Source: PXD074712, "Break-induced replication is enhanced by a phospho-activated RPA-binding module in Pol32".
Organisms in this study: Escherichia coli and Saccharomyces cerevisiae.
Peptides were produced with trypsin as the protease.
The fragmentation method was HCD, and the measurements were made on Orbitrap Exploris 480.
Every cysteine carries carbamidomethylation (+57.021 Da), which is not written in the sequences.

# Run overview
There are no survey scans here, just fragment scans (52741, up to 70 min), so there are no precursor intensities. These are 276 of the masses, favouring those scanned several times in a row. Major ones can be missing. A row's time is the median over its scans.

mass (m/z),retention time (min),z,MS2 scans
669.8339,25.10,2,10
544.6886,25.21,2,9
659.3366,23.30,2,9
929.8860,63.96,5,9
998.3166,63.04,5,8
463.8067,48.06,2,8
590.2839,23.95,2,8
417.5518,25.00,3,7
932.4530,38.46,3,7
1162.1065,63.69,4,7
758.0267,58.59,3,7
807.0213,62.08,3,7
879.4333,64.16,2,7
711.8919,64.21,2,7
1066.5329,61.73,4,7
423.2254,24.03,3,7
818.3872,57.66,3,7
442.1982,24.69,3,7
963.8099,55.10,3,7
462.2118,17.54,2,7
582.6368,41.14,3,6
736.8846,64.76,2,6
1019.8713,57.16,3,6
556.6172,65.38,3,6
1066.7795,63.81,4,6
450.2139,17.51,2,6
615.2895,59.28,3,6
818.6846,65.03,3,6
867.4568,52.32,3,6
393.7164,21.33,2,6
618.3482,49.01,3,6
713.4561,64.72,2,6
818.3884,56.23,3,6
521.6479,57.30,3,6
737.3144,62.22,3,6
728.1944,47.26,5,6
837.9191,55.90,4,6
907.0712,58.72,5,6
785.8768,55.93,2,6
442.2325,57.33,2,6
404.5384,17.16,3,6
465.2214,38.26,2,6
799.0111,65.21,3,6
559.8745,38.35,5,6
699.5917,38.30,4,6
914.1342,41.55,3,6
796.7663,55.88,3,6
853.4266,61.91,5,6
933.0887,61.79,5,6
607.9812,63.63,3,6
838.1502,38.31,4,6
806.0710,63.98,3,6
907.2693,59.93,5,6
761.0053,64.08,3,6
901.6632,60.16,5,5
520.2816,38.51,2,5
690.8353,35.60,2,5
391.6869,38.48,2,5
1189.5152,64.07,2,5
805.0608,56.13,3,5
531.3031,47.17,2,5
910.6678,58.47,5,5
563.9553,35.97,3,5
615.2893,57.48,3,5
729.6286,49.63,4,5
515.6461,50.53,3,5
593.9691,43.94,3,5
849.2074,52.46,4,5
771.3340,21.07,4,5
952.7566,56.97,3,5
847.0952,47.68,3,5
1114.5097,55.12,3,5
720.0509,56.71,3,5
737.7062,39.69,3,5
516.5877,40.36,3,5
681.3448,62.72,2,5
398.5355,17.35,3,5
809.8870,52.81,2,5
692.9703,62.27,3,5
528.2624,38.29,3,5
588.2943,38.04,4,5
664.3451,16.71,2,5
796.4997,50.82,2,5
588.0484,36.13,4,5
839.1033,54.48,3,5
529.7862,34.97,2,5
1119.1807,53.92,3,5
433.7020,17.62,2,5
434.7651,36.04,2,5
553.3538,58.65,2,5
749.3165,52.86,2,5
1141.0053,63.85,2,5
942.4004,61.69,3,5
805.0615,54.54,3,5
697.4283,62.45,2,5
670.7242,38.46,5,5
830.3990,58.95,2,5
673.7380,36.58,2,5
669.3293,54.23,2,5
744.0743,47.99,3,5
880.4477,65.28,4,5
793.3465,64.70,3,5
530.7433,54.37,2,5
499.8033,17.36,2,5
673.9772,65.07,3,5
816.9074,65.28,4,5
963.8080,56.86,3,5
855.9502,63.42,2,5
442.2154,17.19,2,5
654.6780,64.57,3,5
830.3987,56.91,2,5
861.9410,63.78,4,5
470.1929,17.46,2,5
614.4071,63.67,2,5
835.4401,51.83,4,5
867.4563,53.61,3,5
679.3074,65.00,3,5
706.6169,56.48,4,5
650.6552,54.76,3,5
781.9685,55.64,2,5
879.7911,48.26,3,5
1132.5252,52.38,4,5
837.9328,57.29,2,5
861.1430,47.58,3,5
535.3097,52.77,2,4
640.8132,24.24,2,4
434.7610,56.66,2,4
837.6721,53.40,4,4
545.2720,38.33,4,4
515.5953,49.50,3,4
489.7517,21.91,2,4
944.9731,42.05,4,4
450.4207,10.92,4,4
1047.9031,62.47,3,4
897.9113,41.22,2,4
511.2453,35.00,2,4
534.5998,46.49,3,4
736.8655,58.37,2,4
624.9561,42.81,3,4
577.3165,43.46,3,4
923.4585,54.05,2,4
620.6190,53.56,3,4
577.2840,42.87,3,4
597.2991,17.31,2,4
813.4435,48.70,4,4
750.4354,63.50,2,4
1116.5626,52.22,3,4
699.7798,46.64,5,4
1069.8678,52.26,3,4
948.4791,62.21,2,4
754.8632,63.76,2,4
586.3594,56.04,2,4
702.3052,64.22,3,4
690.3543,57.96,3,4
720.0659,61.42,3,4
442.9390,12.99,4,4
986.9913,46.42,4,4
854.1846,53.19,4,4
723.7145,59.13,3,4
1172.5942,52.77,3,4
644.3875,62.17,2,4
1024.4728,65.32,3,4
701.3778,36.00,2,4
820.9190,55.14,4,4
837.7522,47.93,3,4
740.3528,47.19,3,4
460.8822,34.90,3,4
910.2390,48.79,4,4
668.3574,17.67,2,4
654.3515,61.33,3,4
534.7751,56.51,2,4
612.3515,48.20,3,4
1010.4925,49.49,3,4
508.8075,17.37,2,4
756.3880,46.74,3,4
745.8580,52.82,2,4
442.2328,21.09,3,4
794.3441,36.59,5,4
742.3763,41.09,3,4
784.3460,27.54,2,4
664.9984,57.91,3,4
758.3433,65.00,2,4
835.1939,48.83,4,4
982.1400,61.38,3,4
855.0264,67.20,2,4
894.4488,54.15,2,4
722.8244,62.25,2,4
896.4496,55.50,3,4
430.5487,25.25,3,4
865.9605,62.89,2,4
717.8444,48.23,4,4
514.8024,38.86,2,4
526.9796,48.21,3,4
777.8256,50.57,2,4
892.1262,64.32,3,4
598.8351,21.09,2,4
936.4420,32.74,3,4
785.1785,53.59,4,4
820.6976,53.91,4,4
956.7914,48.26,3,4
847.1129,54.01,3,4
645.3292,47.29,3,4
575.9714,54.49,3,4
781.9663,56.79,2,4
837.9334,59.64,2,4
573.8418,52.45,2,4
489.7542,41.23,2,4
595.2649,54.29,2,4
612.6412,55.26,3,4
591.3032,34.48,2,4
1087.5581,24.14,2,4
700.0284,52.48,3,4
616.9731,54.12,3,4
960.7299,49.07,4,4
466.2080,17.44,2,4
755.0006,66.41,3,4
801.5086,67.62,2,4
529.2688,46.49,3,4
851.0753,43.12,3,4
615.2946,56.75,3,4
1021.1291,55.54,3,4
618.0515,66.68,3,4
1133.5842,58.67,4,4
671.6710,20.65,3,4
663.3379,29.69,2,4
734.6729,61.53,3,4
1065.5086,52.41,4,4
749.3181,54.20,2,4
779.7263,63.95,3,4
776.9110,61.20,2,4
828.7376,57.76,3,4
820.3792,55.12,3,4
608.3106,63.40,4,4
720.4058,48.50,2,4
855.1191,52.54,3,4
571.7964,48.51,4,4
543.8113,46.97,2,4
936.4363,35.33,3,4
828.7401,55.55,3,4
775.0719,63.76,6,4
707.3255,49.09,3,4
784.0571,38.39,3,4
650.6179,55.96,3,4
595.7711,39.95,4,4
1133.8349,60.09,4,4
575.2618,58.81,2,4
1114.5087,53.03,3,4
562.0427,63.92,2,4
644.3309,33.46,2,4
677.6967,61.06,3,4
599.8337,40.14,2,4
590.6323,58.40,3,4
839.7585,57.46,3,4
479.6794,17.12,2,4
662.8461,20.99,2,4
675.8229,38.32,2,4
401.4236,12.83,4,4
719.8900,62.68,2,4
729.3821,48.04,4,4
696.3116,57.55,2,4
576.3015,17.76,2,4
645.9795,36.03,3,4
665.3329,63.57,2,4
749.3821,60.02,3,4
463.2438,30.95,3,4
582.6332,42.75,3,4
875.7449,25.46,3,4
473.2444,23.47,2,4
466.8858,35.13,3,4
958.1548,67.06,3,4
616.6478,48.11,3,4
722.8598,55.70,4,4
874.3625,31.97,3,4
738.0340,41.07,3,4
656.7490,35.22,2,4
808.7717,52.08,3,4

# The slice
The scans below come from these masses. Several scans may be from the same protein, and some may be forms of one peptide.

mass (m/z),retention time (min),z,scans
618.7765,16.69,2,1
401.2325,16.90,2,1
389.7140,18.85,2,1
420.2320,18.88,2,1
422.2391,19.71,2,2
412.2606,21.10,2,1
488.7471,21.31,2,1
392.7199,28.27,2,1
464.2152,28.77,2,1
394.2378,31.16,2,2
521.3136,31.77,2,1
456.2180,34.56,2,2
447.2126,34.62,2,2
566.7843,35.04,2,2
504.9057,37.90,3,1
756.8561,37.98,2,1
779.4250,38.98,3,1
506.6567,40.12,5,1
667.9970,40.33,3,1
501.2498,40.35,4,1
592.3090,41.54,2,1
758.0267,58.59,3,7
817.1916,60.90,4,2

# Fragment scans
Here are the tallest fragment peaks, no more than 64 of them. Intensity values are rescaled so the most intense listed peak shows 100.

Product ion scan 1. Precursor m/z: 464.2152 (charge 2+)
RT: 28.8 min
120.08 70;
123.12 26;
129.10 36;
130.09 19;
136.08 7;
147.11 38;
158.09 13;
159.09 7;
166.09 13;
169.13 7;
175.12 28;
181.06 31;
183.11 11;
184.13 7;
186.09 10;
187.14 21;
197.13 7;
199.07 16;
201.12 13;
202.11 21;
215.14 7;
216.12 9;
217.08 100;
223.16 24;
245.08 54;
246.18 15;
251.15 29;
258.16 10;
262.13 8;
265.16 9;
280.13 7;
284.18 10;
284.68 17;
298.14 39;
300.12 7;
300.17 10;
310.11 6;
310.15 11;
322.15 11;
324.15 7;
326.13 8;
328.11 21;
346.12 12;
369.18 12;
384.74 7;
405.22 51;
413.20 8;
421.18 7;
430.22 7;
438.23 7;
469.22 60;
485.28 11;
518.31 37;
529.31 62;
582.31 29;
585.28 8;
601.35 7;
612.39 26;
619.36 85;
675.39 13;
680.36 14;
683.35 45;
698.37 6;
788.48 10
Putative peptide: DETLFM[+15.9949]R (0.99)
Source protein: Bifunctional uridylyltransferase/uridylyl-removing enzyme (glnD, P27249)
Interpreted peaks: 120.08 immonium F, 158.09 y1-17, 175.12 y1, 217.08 a2, 245.08 b2, 258.16 y2-64, 322.15 y2, 328.11 b3-18, 346.12 b3, 405.22 y3-64, 469.22 y3, 518.31 y4-64, 582.31 y4, 619.36 y5-64, 683.35 y5

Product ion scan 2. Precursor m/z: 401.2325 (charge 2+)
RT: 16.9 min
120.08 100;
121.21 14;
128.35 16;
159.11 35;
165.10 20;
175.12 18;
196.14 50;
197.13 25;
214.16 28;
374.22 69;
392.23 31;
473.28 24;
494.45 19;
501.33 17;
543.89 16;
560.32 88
Putative peptide: QLSVAQR (0.95)
Source protein: Bifunctional uridylyltransferase/uridylyl-removing enzyme (glnD, P27249)
Interpreted peaks: 175.12 y1, 214.16 a2, 374.22 y3, 392.23 precursor-18^2+, 473.28 y4, 560.32 y5

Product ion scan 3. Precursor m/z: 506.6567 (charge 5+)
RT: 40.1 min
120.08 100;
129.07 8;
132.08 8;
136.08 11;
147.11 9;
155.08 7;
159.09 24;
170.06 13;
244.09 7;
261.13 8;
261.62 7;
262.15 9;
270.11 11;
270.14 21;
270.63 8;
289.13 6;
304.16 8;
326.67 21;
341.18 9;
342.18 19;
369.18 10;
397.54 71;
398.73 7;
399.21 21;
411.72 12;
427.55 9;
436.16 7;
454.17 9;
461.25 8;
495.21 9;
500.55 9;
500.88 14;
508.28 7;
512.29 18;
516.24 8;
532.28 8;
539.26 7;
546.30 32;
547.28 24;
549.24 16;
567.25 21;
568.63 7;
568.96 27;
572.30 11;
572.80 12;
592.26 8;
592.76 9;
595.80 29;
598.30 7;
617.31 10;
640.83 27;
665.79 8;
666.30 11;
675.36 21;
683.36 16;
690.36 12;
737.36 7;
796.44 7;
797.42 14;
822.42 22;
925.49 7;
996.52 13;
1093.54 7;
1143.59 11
Putative peptide: GGDHSILGAQDVVHFAELHGLNSR (0.99)
Source protein: Bifunctional uridylyltransferase/uridylyl-removing enzyme (glnD, P27249)
Interpreted peaks: 120.08 immonium F, 129.07 internal GA, 244.09 internal QD, 262.15 y2, 342.18 y6^2+, 398.73 y7^2+, 427.55 y11^3+, 436.16 b5-18, 454.17 b5, 539.26 a6, 546.30 y5, 549.24 b6-18, 567.25 b6, 572.30 y10^2+, 572.80 y10^2+ 13C, 598.30 y16^3+, 617.31 y17^3+, 640.83 y11^2+, 683.36 y6, 690.36 y12^2+, 737.36 b8, 796.44 y7, 797.42 y14^2+, 925.49 y8, 996.52 y9, 1143.59 y10

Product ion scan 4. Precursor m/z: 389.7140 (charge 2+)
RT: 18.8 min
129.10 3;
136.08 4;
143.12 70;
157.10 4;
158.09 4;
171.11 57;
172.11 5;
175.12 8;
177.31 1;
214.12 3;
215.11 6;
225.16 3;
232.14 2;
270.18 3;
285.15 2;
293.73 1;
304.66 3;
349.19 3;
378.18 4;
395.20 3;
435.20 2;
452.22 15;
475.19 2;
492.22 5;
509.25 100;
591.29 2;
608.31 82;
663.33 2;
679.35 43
Putative peptide: VAVGGYGR (0.99)
Source protein: Bifunctional uridylyltransferase/uridylyl-removing enzyme (glnD, P27249)
Interpreted peaks: 129.10 internal VG-28, 136.08 immonium Y, 143.12 a2, 157.10 internal VG, 158.09 y1-17, 171.11 b2, 172.11 b2 13C, 175.12 y1, 214.12 internal VGG, 215.11 y2-17, 232.14 y2, 270.18 b3, 285.15 internal AVGG, 304.66 y6^2+, 378.18 y3-17, 395.20 y3, 435.20 y4-17, 452.22 y4, 492.22 y5-17, 509.25 y5, 591.29 y6-17, 608.31 y6, 679.35 y7

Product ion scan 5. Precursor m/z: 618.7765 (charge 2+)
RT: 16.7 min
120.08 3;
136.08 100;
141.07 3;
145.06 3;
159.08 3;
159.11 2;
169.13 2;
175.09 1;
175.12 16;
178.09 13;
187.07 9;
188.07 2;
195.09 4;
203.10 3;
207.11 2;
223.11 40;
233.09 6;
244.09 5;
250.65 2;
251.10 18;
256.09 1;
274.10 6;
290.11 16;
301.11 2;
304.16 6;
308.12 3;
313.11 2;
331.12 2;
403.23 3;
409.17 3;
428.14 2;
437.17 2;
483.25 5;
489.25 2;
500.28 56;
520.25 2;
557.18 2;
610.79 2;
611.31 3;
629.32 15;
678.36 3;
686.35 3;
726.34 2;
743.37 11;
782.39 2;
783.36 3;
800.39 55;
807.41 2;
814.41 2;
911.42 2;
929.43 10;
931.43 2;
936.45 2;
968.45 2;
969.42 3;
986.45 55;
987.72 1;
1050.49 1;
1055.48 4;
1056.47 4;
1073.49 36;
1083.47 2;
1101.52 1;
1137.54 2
Putative peptide: YSGEGNEPVER (0.99)
Source protein: Bifunctional uridylyltransferase/uridylyl-removing enzyme (glnD, P27249)
Interpreted peaks: 136.08 immonium Y, 145.06 internal SG, 159.08 internal GE-28, 175.12 y1, 187.07 internal GE, 223.11 a2, 233.09 b2-18, 244.09 internal NE, 251.10 b2, 256.09 internal SGE-18, 274.10 internal SGE, 290.11 b3-18, 301.11 internal EGN, 304.16 y2, 308.12 b3, 331.12 internal SGEG, 403.23 y3, 409.17 a4, 437.17 b4, 483.25 y4-17, 500.28 y4, 611.31 y5-18, 629.32 y5, 726.34 y6-17, 743.37 y6, 783.36 y7-17, 800.39 y7, 911.42 y8-18, 929.43 y8, 969.42 y9-17, 986.45 y9, 1055.48 y10-18, 1056.47 y10-17, 1073.49 y10

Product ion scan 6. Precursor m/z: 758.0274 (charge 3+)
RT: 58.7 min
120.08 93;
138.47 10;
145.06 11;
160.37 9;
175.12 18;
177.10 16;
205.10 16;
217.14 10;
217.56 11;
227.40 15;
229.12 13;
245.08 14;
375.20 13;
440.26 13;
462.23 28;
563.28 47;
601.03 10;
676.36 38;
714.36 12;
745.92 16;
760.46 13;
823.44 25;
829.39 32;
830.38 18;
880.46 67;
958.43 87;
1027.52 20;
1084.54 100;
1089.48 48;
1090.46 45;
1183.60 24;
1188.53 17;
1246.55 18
Putative peptide: HFGATSLDEMVGFGFLTSAER (0.99)
Source protein: Bifunctional uridylyltransferase/uridylyl-removing enzyme (glnD, P27249)
Interpreted peaks: 120.08 immonium F, 175.12 y1, 177.10 internal FG-28, 205.10 internal FG, 229.12 internal LD, 375.20 y3, 462.23 y4, 563.28 y5, 676.36 y6, 714.36 b7, 823.44 y7, 829.39 b8, 880.46 y8, 958.43 b9, 1027.52 y9, 1084.54 y10, 1089.48 b10, 1183.60 y11, 1188.53 b11

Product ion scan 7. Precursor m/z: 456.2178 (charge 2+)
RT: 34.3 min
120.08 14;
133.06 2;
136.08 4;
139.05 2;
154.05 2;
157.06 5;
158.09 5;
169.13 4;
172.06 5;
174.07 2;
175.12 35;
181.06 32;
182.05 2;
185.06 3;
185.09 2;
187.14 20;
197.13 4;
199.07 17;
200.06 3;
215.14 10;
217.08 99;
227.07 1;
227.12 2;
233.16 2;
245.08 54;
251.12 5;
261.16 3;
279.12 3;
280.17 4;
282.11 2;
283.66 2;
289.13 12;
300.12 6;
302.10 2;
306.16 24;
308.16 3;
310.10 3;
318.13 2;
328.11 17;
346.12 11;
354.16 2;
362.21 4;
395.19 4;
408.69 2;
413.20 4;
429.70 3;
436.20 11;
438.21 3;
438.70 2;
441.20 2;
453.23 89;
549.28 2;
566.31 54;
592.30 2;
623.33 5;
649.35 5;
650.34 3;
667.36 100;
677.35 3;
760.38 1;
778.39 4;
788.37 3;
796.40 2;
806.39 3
Against scan 1, the neutral mass is about 15.99 Da lighter. Recurring here: that scan's b2, b3 and y1. Moved by the same mass: scan 1's y2 to 306.16, y3 to 453.23, y4 to 566.31, y5 to 667.36.
Putative peptide: DETLFMR (0.99)
Source protein: Bifunctional uridylyltransferase/uridylyl-removing enzyme (glnD, P27249)
Interpreted peaks: 120.08 immonium F, 158.09 y1-17, 175.12 y1, 187.14 internal TL-28, 197.13 internal TL-18, 215.14 internal TL, 217.08 a2, 227.07 b2-18, 233.16 internal LF-28, 245.08 b2, 251.12 internal FM-28, 261.16 internal LF, 279.12 internal FM, 283.66 y4^2+, 289.13 y2-17, 306.16 y2, 318.13 a3, 328.11 b3-18, 346.12 b3, 362.21 internal TLF, 436.20 y3-17, 441.20 b4-18, 453.23 y3, 549.28 y4-17, 566.31 y4, 649.35 y5-18, 667.36 y5, 778.39 y6-18, 796.40 y6

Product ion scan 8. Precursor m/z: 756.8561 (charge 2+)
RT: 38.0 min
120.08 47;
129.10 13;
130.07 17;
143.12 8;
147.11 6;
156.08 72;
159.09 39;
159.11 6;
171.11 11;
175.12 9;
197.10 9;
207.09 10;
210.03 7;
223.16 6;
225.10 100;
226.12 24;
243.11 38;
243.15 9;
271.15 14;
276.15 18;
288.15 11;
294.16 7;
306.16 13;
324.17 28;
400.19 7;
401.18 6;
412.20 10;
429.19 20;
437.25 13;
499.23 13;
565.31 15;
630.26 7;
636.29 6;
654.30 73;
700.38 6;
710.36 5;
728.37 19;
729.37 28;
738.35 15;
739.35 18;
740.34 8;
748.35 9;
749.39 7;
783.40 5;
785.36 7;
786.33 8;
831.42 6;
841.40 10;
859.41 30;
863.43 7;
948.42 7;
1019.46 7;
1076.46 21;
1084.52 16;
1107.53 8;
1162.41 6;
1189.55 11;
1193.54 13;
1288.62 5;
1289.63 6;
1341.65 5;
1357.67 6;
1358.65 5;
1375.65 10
Putative peptide: HSVLGAYMPQWSH (0.99)
Source protein: Bifunctional uridylyltransferase/uridylyl-removing enzyme (glnD, P27249)
Interpreted peaks: 143.12 internal LG-28, 156.08 y1, 159.09 immonium W, 171.11 internal LG, 197.10 a2, 207.09 b2-18, 225.10 b2, 243.11 y2, 306.16 b3-18, 324.17 b3, 412.20 internal PQW, 429.19 y3, 437.25 b4, 499.23 internal PQWS, 565.31 b6, 636.29 y5-18, 654.30 y5, 710.36 b7-18, 728.37 b7, 748.35 precursor-17^2+, 831.42 a8, 841.40 b8-18, 859.41 b8, 948.42 y7, 1076.46 y9, 1084.52 b10, 1189.55 y10, 1288.62 y11, 1289.63 y11 13C, 1375.65 y12

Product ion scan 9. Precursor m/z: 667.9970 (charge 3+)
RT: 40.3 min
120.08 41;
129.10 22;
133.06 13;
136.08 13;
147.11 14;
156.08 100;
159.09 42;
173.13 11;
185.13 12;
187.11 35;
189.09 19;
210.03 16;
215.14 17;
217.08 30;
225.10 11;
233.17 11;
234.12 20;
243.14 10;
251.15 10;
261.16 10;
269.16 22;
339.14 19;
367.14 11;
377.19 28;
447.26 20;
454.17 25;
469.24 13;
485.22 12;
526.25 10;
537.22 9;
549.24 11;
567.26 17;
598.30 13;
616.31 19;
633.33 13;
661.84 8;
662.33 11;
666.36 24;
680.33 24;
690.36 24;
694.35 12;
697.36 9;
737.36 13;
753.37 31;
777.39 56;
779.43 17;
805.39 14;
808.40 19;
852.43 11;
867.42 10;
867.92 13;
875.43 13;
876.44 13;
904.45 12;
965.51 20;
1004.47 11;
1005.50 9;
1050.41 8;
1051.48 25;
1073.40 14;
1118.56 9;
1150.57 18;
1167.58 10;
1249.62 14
Against scan 3, this peptide measures about 527.28 Da lighter. The peaks in common include that scan's b5, b6 and b8. Moved by the same mass, divided by the ion's charge: that scan's y6 to 156.08 (y1 here), y7 to 269.16 (y2 here), y9 to 469.24 (y4 here), y10 to 616.31 (y5 here), y11^2+ to 377.19 (y6^2+ here).
Putative peptide: GGDHSILGAQDVVHFAELH (0.99)
Source protein: Bifunctional uridylyltransferase/uridylyl-removing enzyme (glnD, P27249)
Interpreted peaks: 120.08 immonium F, 156.08 y1, 215.14 internal EL-28, 225.10 internal HS, 243.14 internal EL, 251.15 y2-18, 269.16 y2, 339.14 a4, 367.14 b4, 377.19 y6^2+, 454.17 b5, 469.24 y4, 485.22 internal HFAE, 526.25 b11^2+, 549.24 b6-18, 567.26 b6, 598.30 y5-18, 616.31 y5, 661.84 y12^2+, 662.33 precursor-17^3+, 680.33 b7, 737.36 b8, 753.37 y6, 808.40 b9, 852.43 y7, 867.42 b17^2+, 867.92 b17^2+ 13C, 1051.48 b11, 1249.62 b13

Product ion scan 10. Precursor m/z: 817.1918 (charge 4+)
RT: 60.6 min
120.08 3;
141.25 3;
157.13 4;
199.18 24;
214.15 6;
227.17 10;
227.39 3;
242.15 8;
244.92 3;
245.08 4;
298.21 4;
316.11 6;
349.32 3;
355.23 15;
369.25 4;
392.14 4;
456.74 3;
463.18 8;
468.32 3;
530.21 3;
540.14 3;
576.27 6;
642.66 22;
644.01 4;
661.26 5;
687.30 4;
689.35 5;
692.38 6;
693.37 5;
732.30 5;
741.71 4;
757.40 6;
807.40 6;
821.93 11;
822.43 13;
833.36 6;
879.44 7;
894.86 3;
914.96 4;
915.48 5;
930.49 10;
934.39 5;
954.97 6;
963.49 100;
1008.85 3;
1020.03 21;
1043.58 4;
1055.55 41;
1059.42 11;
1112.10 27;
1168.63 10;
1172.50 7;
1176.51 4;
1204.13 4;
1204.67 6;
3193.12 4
Putative peptide: LLQLFDEAILALPADEKPRPIDDEFQLR (0.99)
Source protein: Bifunctional uridylyltransferase/uridylyl-removing enzyme (glnD, P27249)
Interpreted peaks: 120.08 immonium F, 199.18 a2, 214.15 internal LQ-28, 227.17 b2, 242.15 internal LQ, 245.08 internal DE, 298.21 internal AIL, 316.11 internal DEA, 355.23 b3, 369.25 internal AILA, 463.18 internal FDEA, 468.32 b4, 642.66 y16^3+, 692.38 y5, 693.37 y11^2+, 757.40 y12^2+, 807.40 y6, 821.93 y13^2+, 822.43 y13^2+ 13C, 879.44 y14^2+, 914.96 y15^2+, 930.49 b8, 954.97 y16-17^2+, 963.49 y16^2+, 1020.03 y17^2+, 1043.58 b9, 1055.55 y18^2+, 1112.10 y19^2+, 1168.63 y20^2+, 1204.13 y21^2+

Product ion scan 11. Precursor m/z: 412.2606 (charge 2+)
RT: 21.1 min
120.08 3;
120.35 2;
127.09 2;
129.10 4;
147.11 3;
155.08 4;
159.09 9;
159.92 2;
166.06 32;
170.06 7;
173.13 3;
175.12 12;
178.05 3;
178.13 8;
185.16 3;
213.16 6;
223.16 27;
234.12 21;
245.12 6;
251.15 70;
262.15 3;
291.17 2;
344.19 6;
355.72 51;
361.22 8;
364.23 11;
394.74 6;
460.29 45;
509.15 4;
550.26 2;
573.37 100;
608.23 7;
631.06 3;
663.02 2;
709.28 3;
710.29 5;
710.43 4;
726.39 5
Putative peptide: LHLVVSR (0.99)
Source protein: Bifunctional uridylyltransferase/uridylyl-removing enzyme (glnD, P27249)
Interpreted peaks: 175.12 y1, 185.16 internal LV-28, 213.16 internal LV, 223.16 a2, 245.12 y2-17, 251.15 b2, 262.15 y2, 344.19 y3-17, 355.72 y6^2+, 361.22 y3, 364.23 b3, 460.29 y4, 573.37 y5, 710.43 y6

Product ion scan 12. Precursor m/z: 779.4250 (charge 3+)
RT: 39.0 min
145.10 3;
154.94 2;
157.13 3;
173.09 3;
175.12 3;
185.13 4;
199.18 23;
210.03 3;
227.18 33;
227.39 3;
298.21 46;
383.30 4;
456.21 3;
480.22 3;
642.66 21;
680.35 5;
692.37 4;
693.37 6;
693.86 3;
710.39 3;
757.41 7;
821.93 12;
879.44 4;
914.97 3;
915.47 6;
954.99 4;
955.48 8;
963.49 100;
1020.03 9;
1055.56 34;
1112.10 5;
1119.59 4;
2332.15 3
Compared with scan 10, this peptide measures about 929.48 Da lighter. The peaks in common include that scan's y12^2+, y13^2+, y14^2+, y15^2+, y16^2+, y17^2+, y18^2+ and y19^2+.
Putative peptide: ILALPADEKPRPIDDEFQLR (0.99)
Source protein: Bifunctional uridylyltransferase/uridylyl-removing enzyme (glnD, P27249)
Interpreted peaks: 157.13 internal LA-28, 175.12 y1, 185.13 internal LA, 199.18 a2, 227.18 b2, 298.21 b3, 692.37 y5, 693.37 y11^2+, 757.41 y12^2+, 821.93 y13^2+, 879.44 y14^2+, 914.97 y15^2+, 954.99 y16-17^2+, 963.49 y16^2+, 1020.03 y17^2+, 1055.56 y18^2+, 1112.10 y19^2+

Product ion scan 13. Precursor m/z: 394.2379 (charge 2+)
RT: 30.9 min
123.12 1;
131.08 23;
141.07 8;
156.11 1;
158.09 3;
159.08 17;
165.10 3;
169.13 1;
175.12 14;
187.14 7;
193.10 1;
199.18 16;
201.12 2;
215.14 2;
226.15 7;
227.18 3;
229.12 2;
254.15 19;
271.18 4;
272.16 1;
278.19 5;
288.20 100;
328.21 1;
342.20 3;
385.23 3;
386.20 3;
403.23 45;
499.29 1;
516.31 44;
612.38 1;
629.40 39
Putative peptide: GTLIDLR (0.99)
Source protein: Bifunctional uridylyltransferase/uridylyl-removing enzyme (glnD, P27249)
Interpreted peaks: 131.08 a2, 141.07 b2-18, 158.09 y1-17, 159.08 b2, 175.12 y1, 187.14 internal TL-28, 199.18 internal LI-28, 201.12 internal ID-28, 215.14 internal TL, 227.18 internal LI, 229.12 internal ID, 254.15 b3-18, 271.18 y2-17, 272.16 b3, 288.20 y2, 342.20 internal LID, 385.23 precursor-18^2+, 386.20 y3-17, 403.23 y3, 499.29 y4-17, 516.31 y4, 629.40 y5

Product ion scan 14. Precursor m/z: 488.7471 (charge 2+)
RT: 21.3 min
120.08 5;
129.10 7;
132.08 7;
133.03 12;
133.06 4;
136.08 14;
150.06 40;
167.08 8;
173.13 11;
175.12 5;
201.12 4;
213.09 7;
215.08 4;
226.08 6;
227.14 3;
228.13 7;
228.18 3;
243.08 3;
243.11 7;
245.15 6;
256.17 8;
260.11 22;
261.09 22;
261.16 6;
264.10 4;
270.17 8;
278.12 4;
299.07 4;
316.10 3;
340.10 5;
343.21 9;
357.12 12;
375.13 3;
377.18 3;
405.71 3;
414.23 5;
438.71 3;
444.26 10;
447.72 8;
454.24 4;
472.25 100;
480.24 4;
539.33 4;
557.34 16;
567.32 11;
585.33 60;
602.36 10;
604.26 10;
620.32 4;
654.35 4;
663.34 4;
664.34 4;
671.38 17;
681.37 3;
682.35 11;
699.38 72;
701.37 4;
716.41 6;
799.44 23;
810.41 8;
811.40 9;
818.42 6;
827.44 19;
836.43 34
Putative peptide: RVSELNQM (0.99)
Source protein: Bifunctional uridylyltransferase/uridylyl-removing enzyme (glnD, P27249)
Interpreted peaks: 150.06 y1, 228.13 internal LN, 228.18 a2, 243.11 internal NQ, 256.17 b2, 260.11 y2-18, 261.09 y2-17, 278.12 y2, 343.21 b3, 375.13 y3-17, 405.71 b7-17^2+, 414.23 b7^2+, 444.26 a4, 454.24 b4-18, 472.25 b4, 480.24 precursor-17^2+, 557.34 a5, 567.32 b5-18, 585.33 b5, 671.38 a6, 681.37 b6-18, 682.35 b6-17, 699.38 b6, 799.44 a7, 810.41 b7-17, 827.44 b7

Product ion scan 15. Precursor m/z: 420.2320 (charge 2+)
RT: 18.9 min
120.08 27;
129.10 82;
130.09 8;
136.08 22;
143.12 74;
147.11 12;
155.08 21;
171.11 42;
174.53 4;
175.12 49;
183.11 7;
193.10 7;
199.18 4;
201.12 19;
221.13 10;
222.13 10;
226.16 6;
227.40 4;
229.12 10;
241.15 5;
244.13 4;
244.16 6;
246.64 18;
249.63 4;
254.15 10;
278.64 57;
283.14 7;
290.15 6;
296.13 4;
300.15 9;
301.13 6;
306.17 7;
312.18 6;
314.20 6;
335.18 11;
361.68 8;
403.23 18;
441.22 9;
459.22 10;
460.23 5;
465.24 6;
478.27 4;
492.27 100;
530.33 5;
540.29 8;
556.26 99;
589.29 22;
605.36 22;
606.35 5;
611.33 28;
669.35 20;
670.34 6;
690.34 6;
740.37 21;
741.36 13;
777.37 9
Putative peptide: GLLPM[+15.9949]HR (0.98)
Source protein: Bifunctional uridylyltransferase/uridylyl-removing enzyme (glnD, P27249)
Interpreted peaks: 143.12 a2, 171.11 b2, 175.12 y1, 246.64 y4-64^2+, 278.64 y4^2+, 312.18 y2, 335.18 y5^2+, 459.22 y3, 492.27 y4-64, 556.26 y4, 605.36 y5-64, 669.35 y5

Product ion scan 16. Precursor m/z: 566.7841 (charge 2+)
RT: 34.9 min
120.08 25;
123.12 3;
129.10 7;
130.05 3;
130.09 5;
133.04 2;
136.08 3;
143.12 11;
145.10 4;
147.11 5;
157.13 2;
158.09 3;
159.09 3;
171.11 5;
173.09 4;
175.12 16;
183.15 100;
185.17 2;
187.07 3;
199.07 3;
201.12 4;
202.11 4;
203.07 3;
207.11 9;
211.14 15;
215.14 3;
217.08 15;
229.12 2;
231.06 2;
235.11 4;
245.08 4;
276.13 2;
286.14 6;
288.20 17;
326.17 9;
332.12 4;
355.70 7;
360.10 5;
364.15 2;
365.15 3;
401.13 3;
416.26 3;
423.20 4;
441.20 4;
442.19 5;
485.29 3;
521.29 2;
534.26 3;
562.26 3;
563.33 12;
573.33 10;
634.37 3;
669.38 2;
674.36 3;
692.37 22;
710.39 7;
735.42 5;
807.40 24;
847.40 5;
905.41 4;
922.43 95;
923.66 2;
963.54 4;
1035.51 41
Putative peptide: PIDDEFQLR (0.99)
Source protein: Bifunctional uridylyltransferase/uridylyl-removing enzyme (glnD, P27249)
Interpreted peaks: 120.08 immonium F, 158.09 y1-17, 175.12 y1, 183.15 a2, 201.12 internal ID-28, 203.07 internal DD-28, 211.14 b2, 217.08 internal DE-28, 229.12 internal ID, 231.06 internal DD, 245.08 internal DE, 276.13 internal FQ, 288.20 y2, 326.17 b3, 360.10 internal DDE, 416.26 y3, 441.20 b4, 563.33 y4, 674.36 y5-18, 692.37 y5, 807.40 y6, 905.41 y7-17, 922.43 y7, 1035.51 y8

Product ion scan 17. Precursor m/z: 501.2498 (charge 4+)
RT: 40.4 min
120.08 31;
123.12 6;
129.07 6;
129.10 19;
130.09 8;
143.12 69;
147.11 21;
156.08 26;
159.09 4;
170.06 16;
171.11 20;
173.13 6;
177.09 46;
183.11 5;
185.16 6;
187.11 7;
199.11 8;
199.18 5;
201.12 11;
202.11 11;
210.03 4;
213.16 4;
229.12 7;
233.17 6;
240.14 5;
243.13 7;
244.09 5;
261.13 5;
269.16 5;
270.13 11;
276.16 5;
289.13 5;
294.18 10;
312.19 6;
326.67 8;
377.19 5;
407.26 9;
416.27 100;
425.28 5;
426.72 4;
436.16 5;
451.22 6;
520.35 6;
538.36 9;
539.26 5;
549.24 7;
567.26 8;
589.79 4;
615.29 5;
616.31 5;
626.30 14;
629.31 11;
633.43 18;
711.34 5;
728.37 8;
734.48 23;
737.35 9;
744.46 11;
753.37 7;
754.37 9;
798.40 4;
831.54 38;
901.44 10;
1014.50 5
The same neutral mass as scan 9, at another charge and at about the same time. The peaks in common include that scan's b6, b8, y1, y2, y5, y6 and y6^2+.
Putative peptide: GGDHSILGAQDVVHFAELH (0.90)
Source protein: Bifunctional uridylyltransferase/uridylyl-removing enzyme (glnD, P27249)
Interpreted peaks: 120.08 immonium F, 156.08 y1, 269.16 y2, 377.19 y6^2+, 426.72 y7^2+, 436.16 b5-18, 451.22 y4-18, 539.26 a6, 549.24 b6-18, 567.26 b6, 616.31 y5, 737.35 b8, 753.37 y6

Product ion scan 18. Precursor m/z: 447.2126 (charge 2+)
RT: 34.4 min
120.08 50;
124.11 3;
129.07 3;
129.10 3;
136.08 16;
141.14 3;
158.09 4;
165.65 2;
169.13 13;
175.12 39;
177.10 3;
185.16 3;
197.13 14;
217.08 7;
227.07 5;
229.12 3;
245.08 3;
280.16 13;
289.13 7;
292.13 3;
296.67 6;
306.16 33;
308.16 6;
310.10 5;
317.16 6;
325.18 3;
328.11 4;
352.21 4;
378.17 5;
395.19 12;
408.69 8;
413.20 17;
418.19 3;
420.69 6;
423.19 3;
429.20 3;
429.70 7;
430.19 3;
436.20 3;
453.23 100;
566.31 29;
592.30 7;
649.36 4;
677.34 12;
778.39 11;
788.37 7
Against scan 7, the neutral mass is about 18.01 Da lighter. Shared peaks include that scan's b2, y1, y2, y3 and y4. Moved by the same mass: that scan's b3 to 328.11, y5 to 649.36, y6 to 778.39.
Putative peptide: DET[-18.0106]LFMR (0.85)
Source protein: Bifunctional uridylyltransferase/uridylyl-removing enzyme (glnD, P27249)
Interpreted peaks: 120.08 immonium F, 158.09 y1-17, 169.13 internal T[-18.0106]L-28, 175.12 y1, 197.13 internal T[-18.0106]L, 217.08 a2, 227.07 b2-18, 245.08 b2, 289.13 y2-17, 306.16 y2, 310.10 b3-18, 325.18 y5^2+, 328.11 b3, 423.19 b4-18, 436.20 y3-17, 453.23 y3, 566.31 y4, 649.36 y5, 778.39 y6

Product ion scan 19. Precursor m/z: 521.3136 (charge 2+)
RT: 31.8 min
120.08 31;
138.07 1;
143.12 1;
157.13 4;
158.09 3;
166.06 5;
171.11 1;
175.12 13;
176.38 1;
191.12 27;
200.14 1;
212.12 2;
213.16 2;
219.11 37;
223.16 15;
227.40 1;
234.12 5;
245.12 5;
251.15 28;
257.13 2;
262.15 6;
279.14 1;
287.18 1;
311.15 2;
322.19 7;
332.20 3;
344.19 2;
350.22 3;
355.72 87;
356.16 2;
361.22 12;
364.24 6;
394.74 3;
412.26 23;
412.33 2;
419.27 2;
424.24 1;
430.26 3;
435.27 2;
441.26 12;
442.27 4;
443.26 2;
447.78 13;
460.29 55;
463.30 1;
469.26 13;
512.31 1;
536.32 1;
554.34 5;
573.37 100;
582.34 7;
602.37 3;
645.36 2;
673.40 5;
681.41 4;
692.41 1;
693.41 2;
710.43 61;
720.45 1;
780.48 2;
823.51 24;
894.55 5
Against scan 11, this peptide measures about 218.11 Da heavier. The peaks in common include scan 11's y1, y2, y3, y4, y5, y6 and y6^2+. Moved by the same mass: scan 11's b2 to 469.26 (b4 here), b3 to 582.34 (b5 here).
Putative peptide: FALHLVVSR (0.99)
Source protein: Bifunctional uridylyltransferase/uridylyl-removing enzyme (glnD, P27249)
Interpreted peaks: 120.08 immonium F, 158.09 y1-17, 175.12 y1, 191.12 a2, 213.16 internal LV, 219.11 b2, 223.16 internal LH-28, 245.12 y2-17, 251.15 internal LH, 262.15 y2, 322.19 internal ALH, 344.19 y3-17, 350.22 internal HLV, 355.72 y6^2+, 361.22 y3, 412.26 y7^2+, 435.27 internal ALHL, 441.26 a4, 443.26 y4-17, 447.78 y8^2+, 460.29 y4, 463.30 internal LHLV, 469.26 b4, 512.31 precursor-18^2+, 554.34 a5, 573.37 y5, 582.34 b5, 681.41 b6, 692.41 y6-18, 710.43 y6, 780.48 b7, 823.51 y7, 894.55 y8

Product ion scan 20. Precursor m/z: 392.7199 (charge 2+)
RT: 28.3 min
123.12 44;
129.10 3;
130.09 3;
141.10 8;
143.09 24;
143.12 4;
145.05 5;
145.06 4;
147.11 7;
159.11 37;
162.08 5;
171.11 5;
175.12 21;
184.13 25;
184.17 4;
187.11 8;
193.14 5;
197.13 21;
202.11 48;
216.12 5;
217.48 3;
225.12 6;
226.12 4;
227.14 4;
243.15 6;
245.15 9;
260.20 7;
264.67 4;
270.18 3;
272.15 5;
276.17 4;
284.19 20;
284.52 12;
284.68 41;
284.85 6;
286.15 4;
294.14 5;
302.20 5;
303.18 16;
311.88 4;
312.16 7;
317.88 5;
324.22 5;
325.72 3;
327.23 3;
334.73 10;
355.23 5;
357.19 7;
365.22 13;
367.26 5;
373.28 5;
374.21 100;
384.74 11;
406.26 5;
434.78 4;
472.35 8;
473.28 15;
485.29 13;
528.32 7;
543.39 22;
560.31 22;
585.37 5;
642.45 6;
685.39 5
Relative to scan 2, this peptide measures about 17.03 Da lighter. The peaks in common include scan 2's y1, y3, y4 and y5.
Putative peptide: [-17.0265]-QLSVAQR (0.99)
Source protein: Bifunctional uridylyltransferase/uridylyl-removing enzyme (glnD, P27249)
Interpreted peaks: 175.12 y1, 197.13 a2, 225.12 b2, 272.15 y5-17^2+, 286.15 y2-17, 294.14 b3-18, 303.18 y2, 312.16 b3, 357.19 y3-17, 374.21 y3, 473.28 y4, 560.31 y5

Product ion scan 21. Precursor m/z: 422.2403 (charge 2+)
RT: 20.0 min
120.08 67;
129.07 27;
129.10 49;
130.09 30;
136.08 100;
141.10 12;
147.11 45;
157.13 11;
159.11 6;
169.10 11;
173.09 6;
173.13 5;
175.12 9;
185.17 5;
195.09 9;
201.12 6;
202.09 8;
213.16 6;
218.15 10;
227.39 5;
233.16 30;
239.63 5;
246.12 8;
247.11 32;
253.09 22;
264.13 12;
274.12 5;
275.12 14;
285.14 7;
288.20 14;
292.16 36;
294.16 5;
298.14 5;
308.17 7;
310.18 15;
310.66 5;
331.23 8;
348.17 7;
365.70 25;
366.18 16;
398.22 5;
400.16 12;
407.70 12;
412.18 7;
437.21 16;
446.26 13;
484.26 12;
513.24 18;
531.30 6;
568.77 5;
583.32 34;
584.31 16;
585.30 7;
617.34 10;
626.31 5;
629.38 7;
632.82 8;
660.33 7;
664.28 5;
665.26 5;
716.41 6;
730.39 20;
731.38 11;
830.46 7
Putative peptide: LFHDIAK (0.99)
Source protein: Bifunctional uridylyltransferase/uridylyl-removing enzyme (glnD, P27249)
Interpreted peaks: 120.08 immonium F, 129.10 y1-18, 130.09 y1-17, 147.11 y1, 201.12 y2-17, 218.15 y2, 233.16 a2, 292.16 y5^2+, 331.23 y3, 365.70 y6^2+, 398.22 b3, 400.16 internal FHD, 437.21 internal HDIA, 446.26 y4, 513.24 b4, 583.32 y5, 730.39 y6

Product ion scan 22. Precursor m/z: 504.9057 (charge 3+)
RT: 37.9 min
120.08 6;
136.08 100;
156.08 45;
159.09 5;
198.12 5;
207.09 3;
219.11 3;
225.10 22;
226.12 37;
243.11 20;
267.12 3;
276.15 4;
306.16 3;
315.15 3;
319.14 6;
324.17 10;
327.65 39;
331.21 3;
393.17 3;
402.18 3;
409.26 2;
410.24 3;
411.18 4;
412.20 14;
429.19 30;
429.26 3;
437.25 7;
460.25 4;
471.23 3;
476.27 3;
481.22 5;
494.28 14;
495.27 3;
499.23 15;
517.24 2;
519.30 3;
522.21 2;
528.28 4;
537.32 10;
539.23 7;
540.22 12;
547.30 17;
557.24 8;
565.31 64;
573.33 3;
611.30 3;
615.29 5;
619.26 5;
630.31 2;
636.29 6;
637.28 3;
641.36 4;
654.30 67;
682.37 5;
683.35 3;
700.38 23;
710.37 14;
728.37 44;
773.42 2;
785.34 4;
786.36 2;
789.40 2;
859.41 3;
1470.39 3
The same neutral mass as scan 8, at another charge and at about the same time. The peaks in common include that scan's b4, b6, b7, b8, y1, y2, y3 and y5.
Putative peptide: HSVLGAYMPQWSH (0.99)
Source protein: Bifunctional uridylyltransferase/uridylyl-removing enzyme (glnD, P27249)
Interpreted peaks: 136.08 immonium Y, 156.08 y1, 159.09 immonium W, 198.12 internal PQ-28, 207.09 b2-18, 225.10 b2, 226.12 internal PQ, 243.11 y2, 306.16 b3-18, 315.15 internal QW, 319.14 y5-17^2+, 324.17 b3, 327.65 y5^2+, 393.17 y6^2+, 402.18 internal QWS, 409.26 a4, 411.18 y3-18, 412.20 internal PQW, 429.19 y3, 437.25 b4, 476.27 b5-18, 494.28 b5, 499.23 precursor-17^3+, 537.32 a6, 539.23 y4-18, 540.22 y4-17, 547.30 b6-18, 557.24 y4, 565.31 b6, 636.29 y5-18, 654.30 y5, 700.38 a7, 710.37 b7-18, 728.37 b7, 785.34 y6, 859.41 b8

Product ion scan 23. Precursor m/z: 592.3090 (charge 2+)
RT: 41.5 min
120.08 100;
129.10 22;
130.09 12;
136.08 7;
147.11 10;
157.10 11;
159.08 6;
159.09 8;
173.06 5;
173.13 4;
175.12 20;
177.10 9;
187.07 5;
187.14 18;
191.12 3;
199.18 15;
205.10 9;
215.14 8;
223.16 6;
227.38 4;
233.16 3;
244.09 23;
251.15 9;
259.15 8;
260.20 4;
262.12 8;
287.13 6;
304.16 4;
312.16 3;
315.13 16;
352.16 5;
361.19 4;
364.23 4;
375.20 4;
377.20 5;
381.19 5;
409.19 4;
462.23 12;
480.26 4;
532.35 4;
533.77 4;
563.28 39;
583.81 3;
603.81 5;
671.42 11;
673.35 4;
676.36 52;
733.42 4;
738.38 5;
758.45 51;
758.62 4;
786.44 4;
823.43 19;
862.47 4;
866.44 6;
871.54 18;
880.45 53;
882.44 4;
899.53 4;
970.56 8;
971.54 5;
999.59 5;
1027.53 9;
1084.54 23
Compared with scan 6, this peptide measures about 1088.46 Da lighter. The peaks in common include that scan's y1, y3, y4, y5, y6, y7, y9 and y10.
Putative peptide: VGFGFLTSAER (0.99)
Source protein: Bifunctional uridylyltransferase/uridylyl-removing enzyme (glnD, P27249)
Interpreted peaks: 120.08 immonium F, 129.10 a2, 157.10 b2, 159.08 internal SA, 175.12 y1, 177.10 internal GF-28, 187.14 internal LT-28, 205.10 internal GF, 215.14 internal LT, 262.12 internal GFG, 287.13 y2-17, 304.16 b3, 352.16 internal FGF, 361.19 b4, 375.20 y3, 409.19 internal GFGF, 462.23 y4, 533.77 y10-18^2+, 563.28 y5, 676.36 y6, 823.43 y7, 880.45 b9, 1027.53 y9, 1084.54 y10

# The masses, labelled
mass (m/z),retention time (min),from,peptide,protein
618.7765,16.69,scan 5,YSGEGNEPVER,glnD
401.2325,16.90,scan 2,QLSVAQR,glnD
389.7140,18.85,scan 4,VAVGGYGR,glnD
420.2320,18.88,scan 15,GLLPM[+15.9949]HR,glnD
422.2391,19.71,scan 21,LFHDIAK,glnD
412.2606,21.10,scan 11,LHLVVSR,glnD
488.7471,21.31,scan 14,RVSELNQM,glnD
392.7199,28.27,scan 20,[-17.0265]-QLSVAQR,glnD
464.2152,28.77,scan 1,DETLFM[+15.9949]R,glnD
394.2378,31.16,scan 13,GTLIDLR,glnD
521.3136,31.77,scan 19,FALHLVVSR,glnD
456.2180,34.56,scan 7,DETLFMR,glnD
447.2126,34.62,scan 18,DET[-18.0106]LFMR,glnD
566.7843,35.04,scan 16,PIDDEFQLR,glnD
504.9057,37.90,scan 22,HSVLGAYMPQWSH,glnD
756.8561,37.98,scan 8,HSVLGAYMPQWSH,glnD
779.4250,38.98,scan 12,ILALPADEKPRPIDDEFQLR,glnD
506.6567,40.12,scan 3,GGDHSILGAQDVVHFAELHGLNSR,glnD
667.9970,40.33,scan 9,GGDHSILGAQDVVHFAELH,glnD
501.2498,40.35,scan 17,GGDHSILGAQDVVHFAELH,glnD
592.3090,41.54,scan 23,VGFGFLTSAER,glnD
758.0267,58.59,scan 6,HFGATSLDEMVGFGFLTSAER,glnD
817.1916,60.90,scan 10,LLQLFDEAILALPADEKPRPIDDEFQLR,glnD

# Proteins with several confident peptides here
- Scans 1, 2, 3, 4, 5, 6, 7, 8, 9, 10, 11, 12, 13, 14, 15, 16, 17, 18, 19, 20, 21, 22 and 23: 18 peptides of Bifunctional uridylyltransferase/uridylyl-removing enzyme (glnD, P27249). These scans cover residues 90-97, 239-259, 274-282, 292-298, 301-311, 322-371, 434-453, 512-518 and 521-544 of its 890 residues.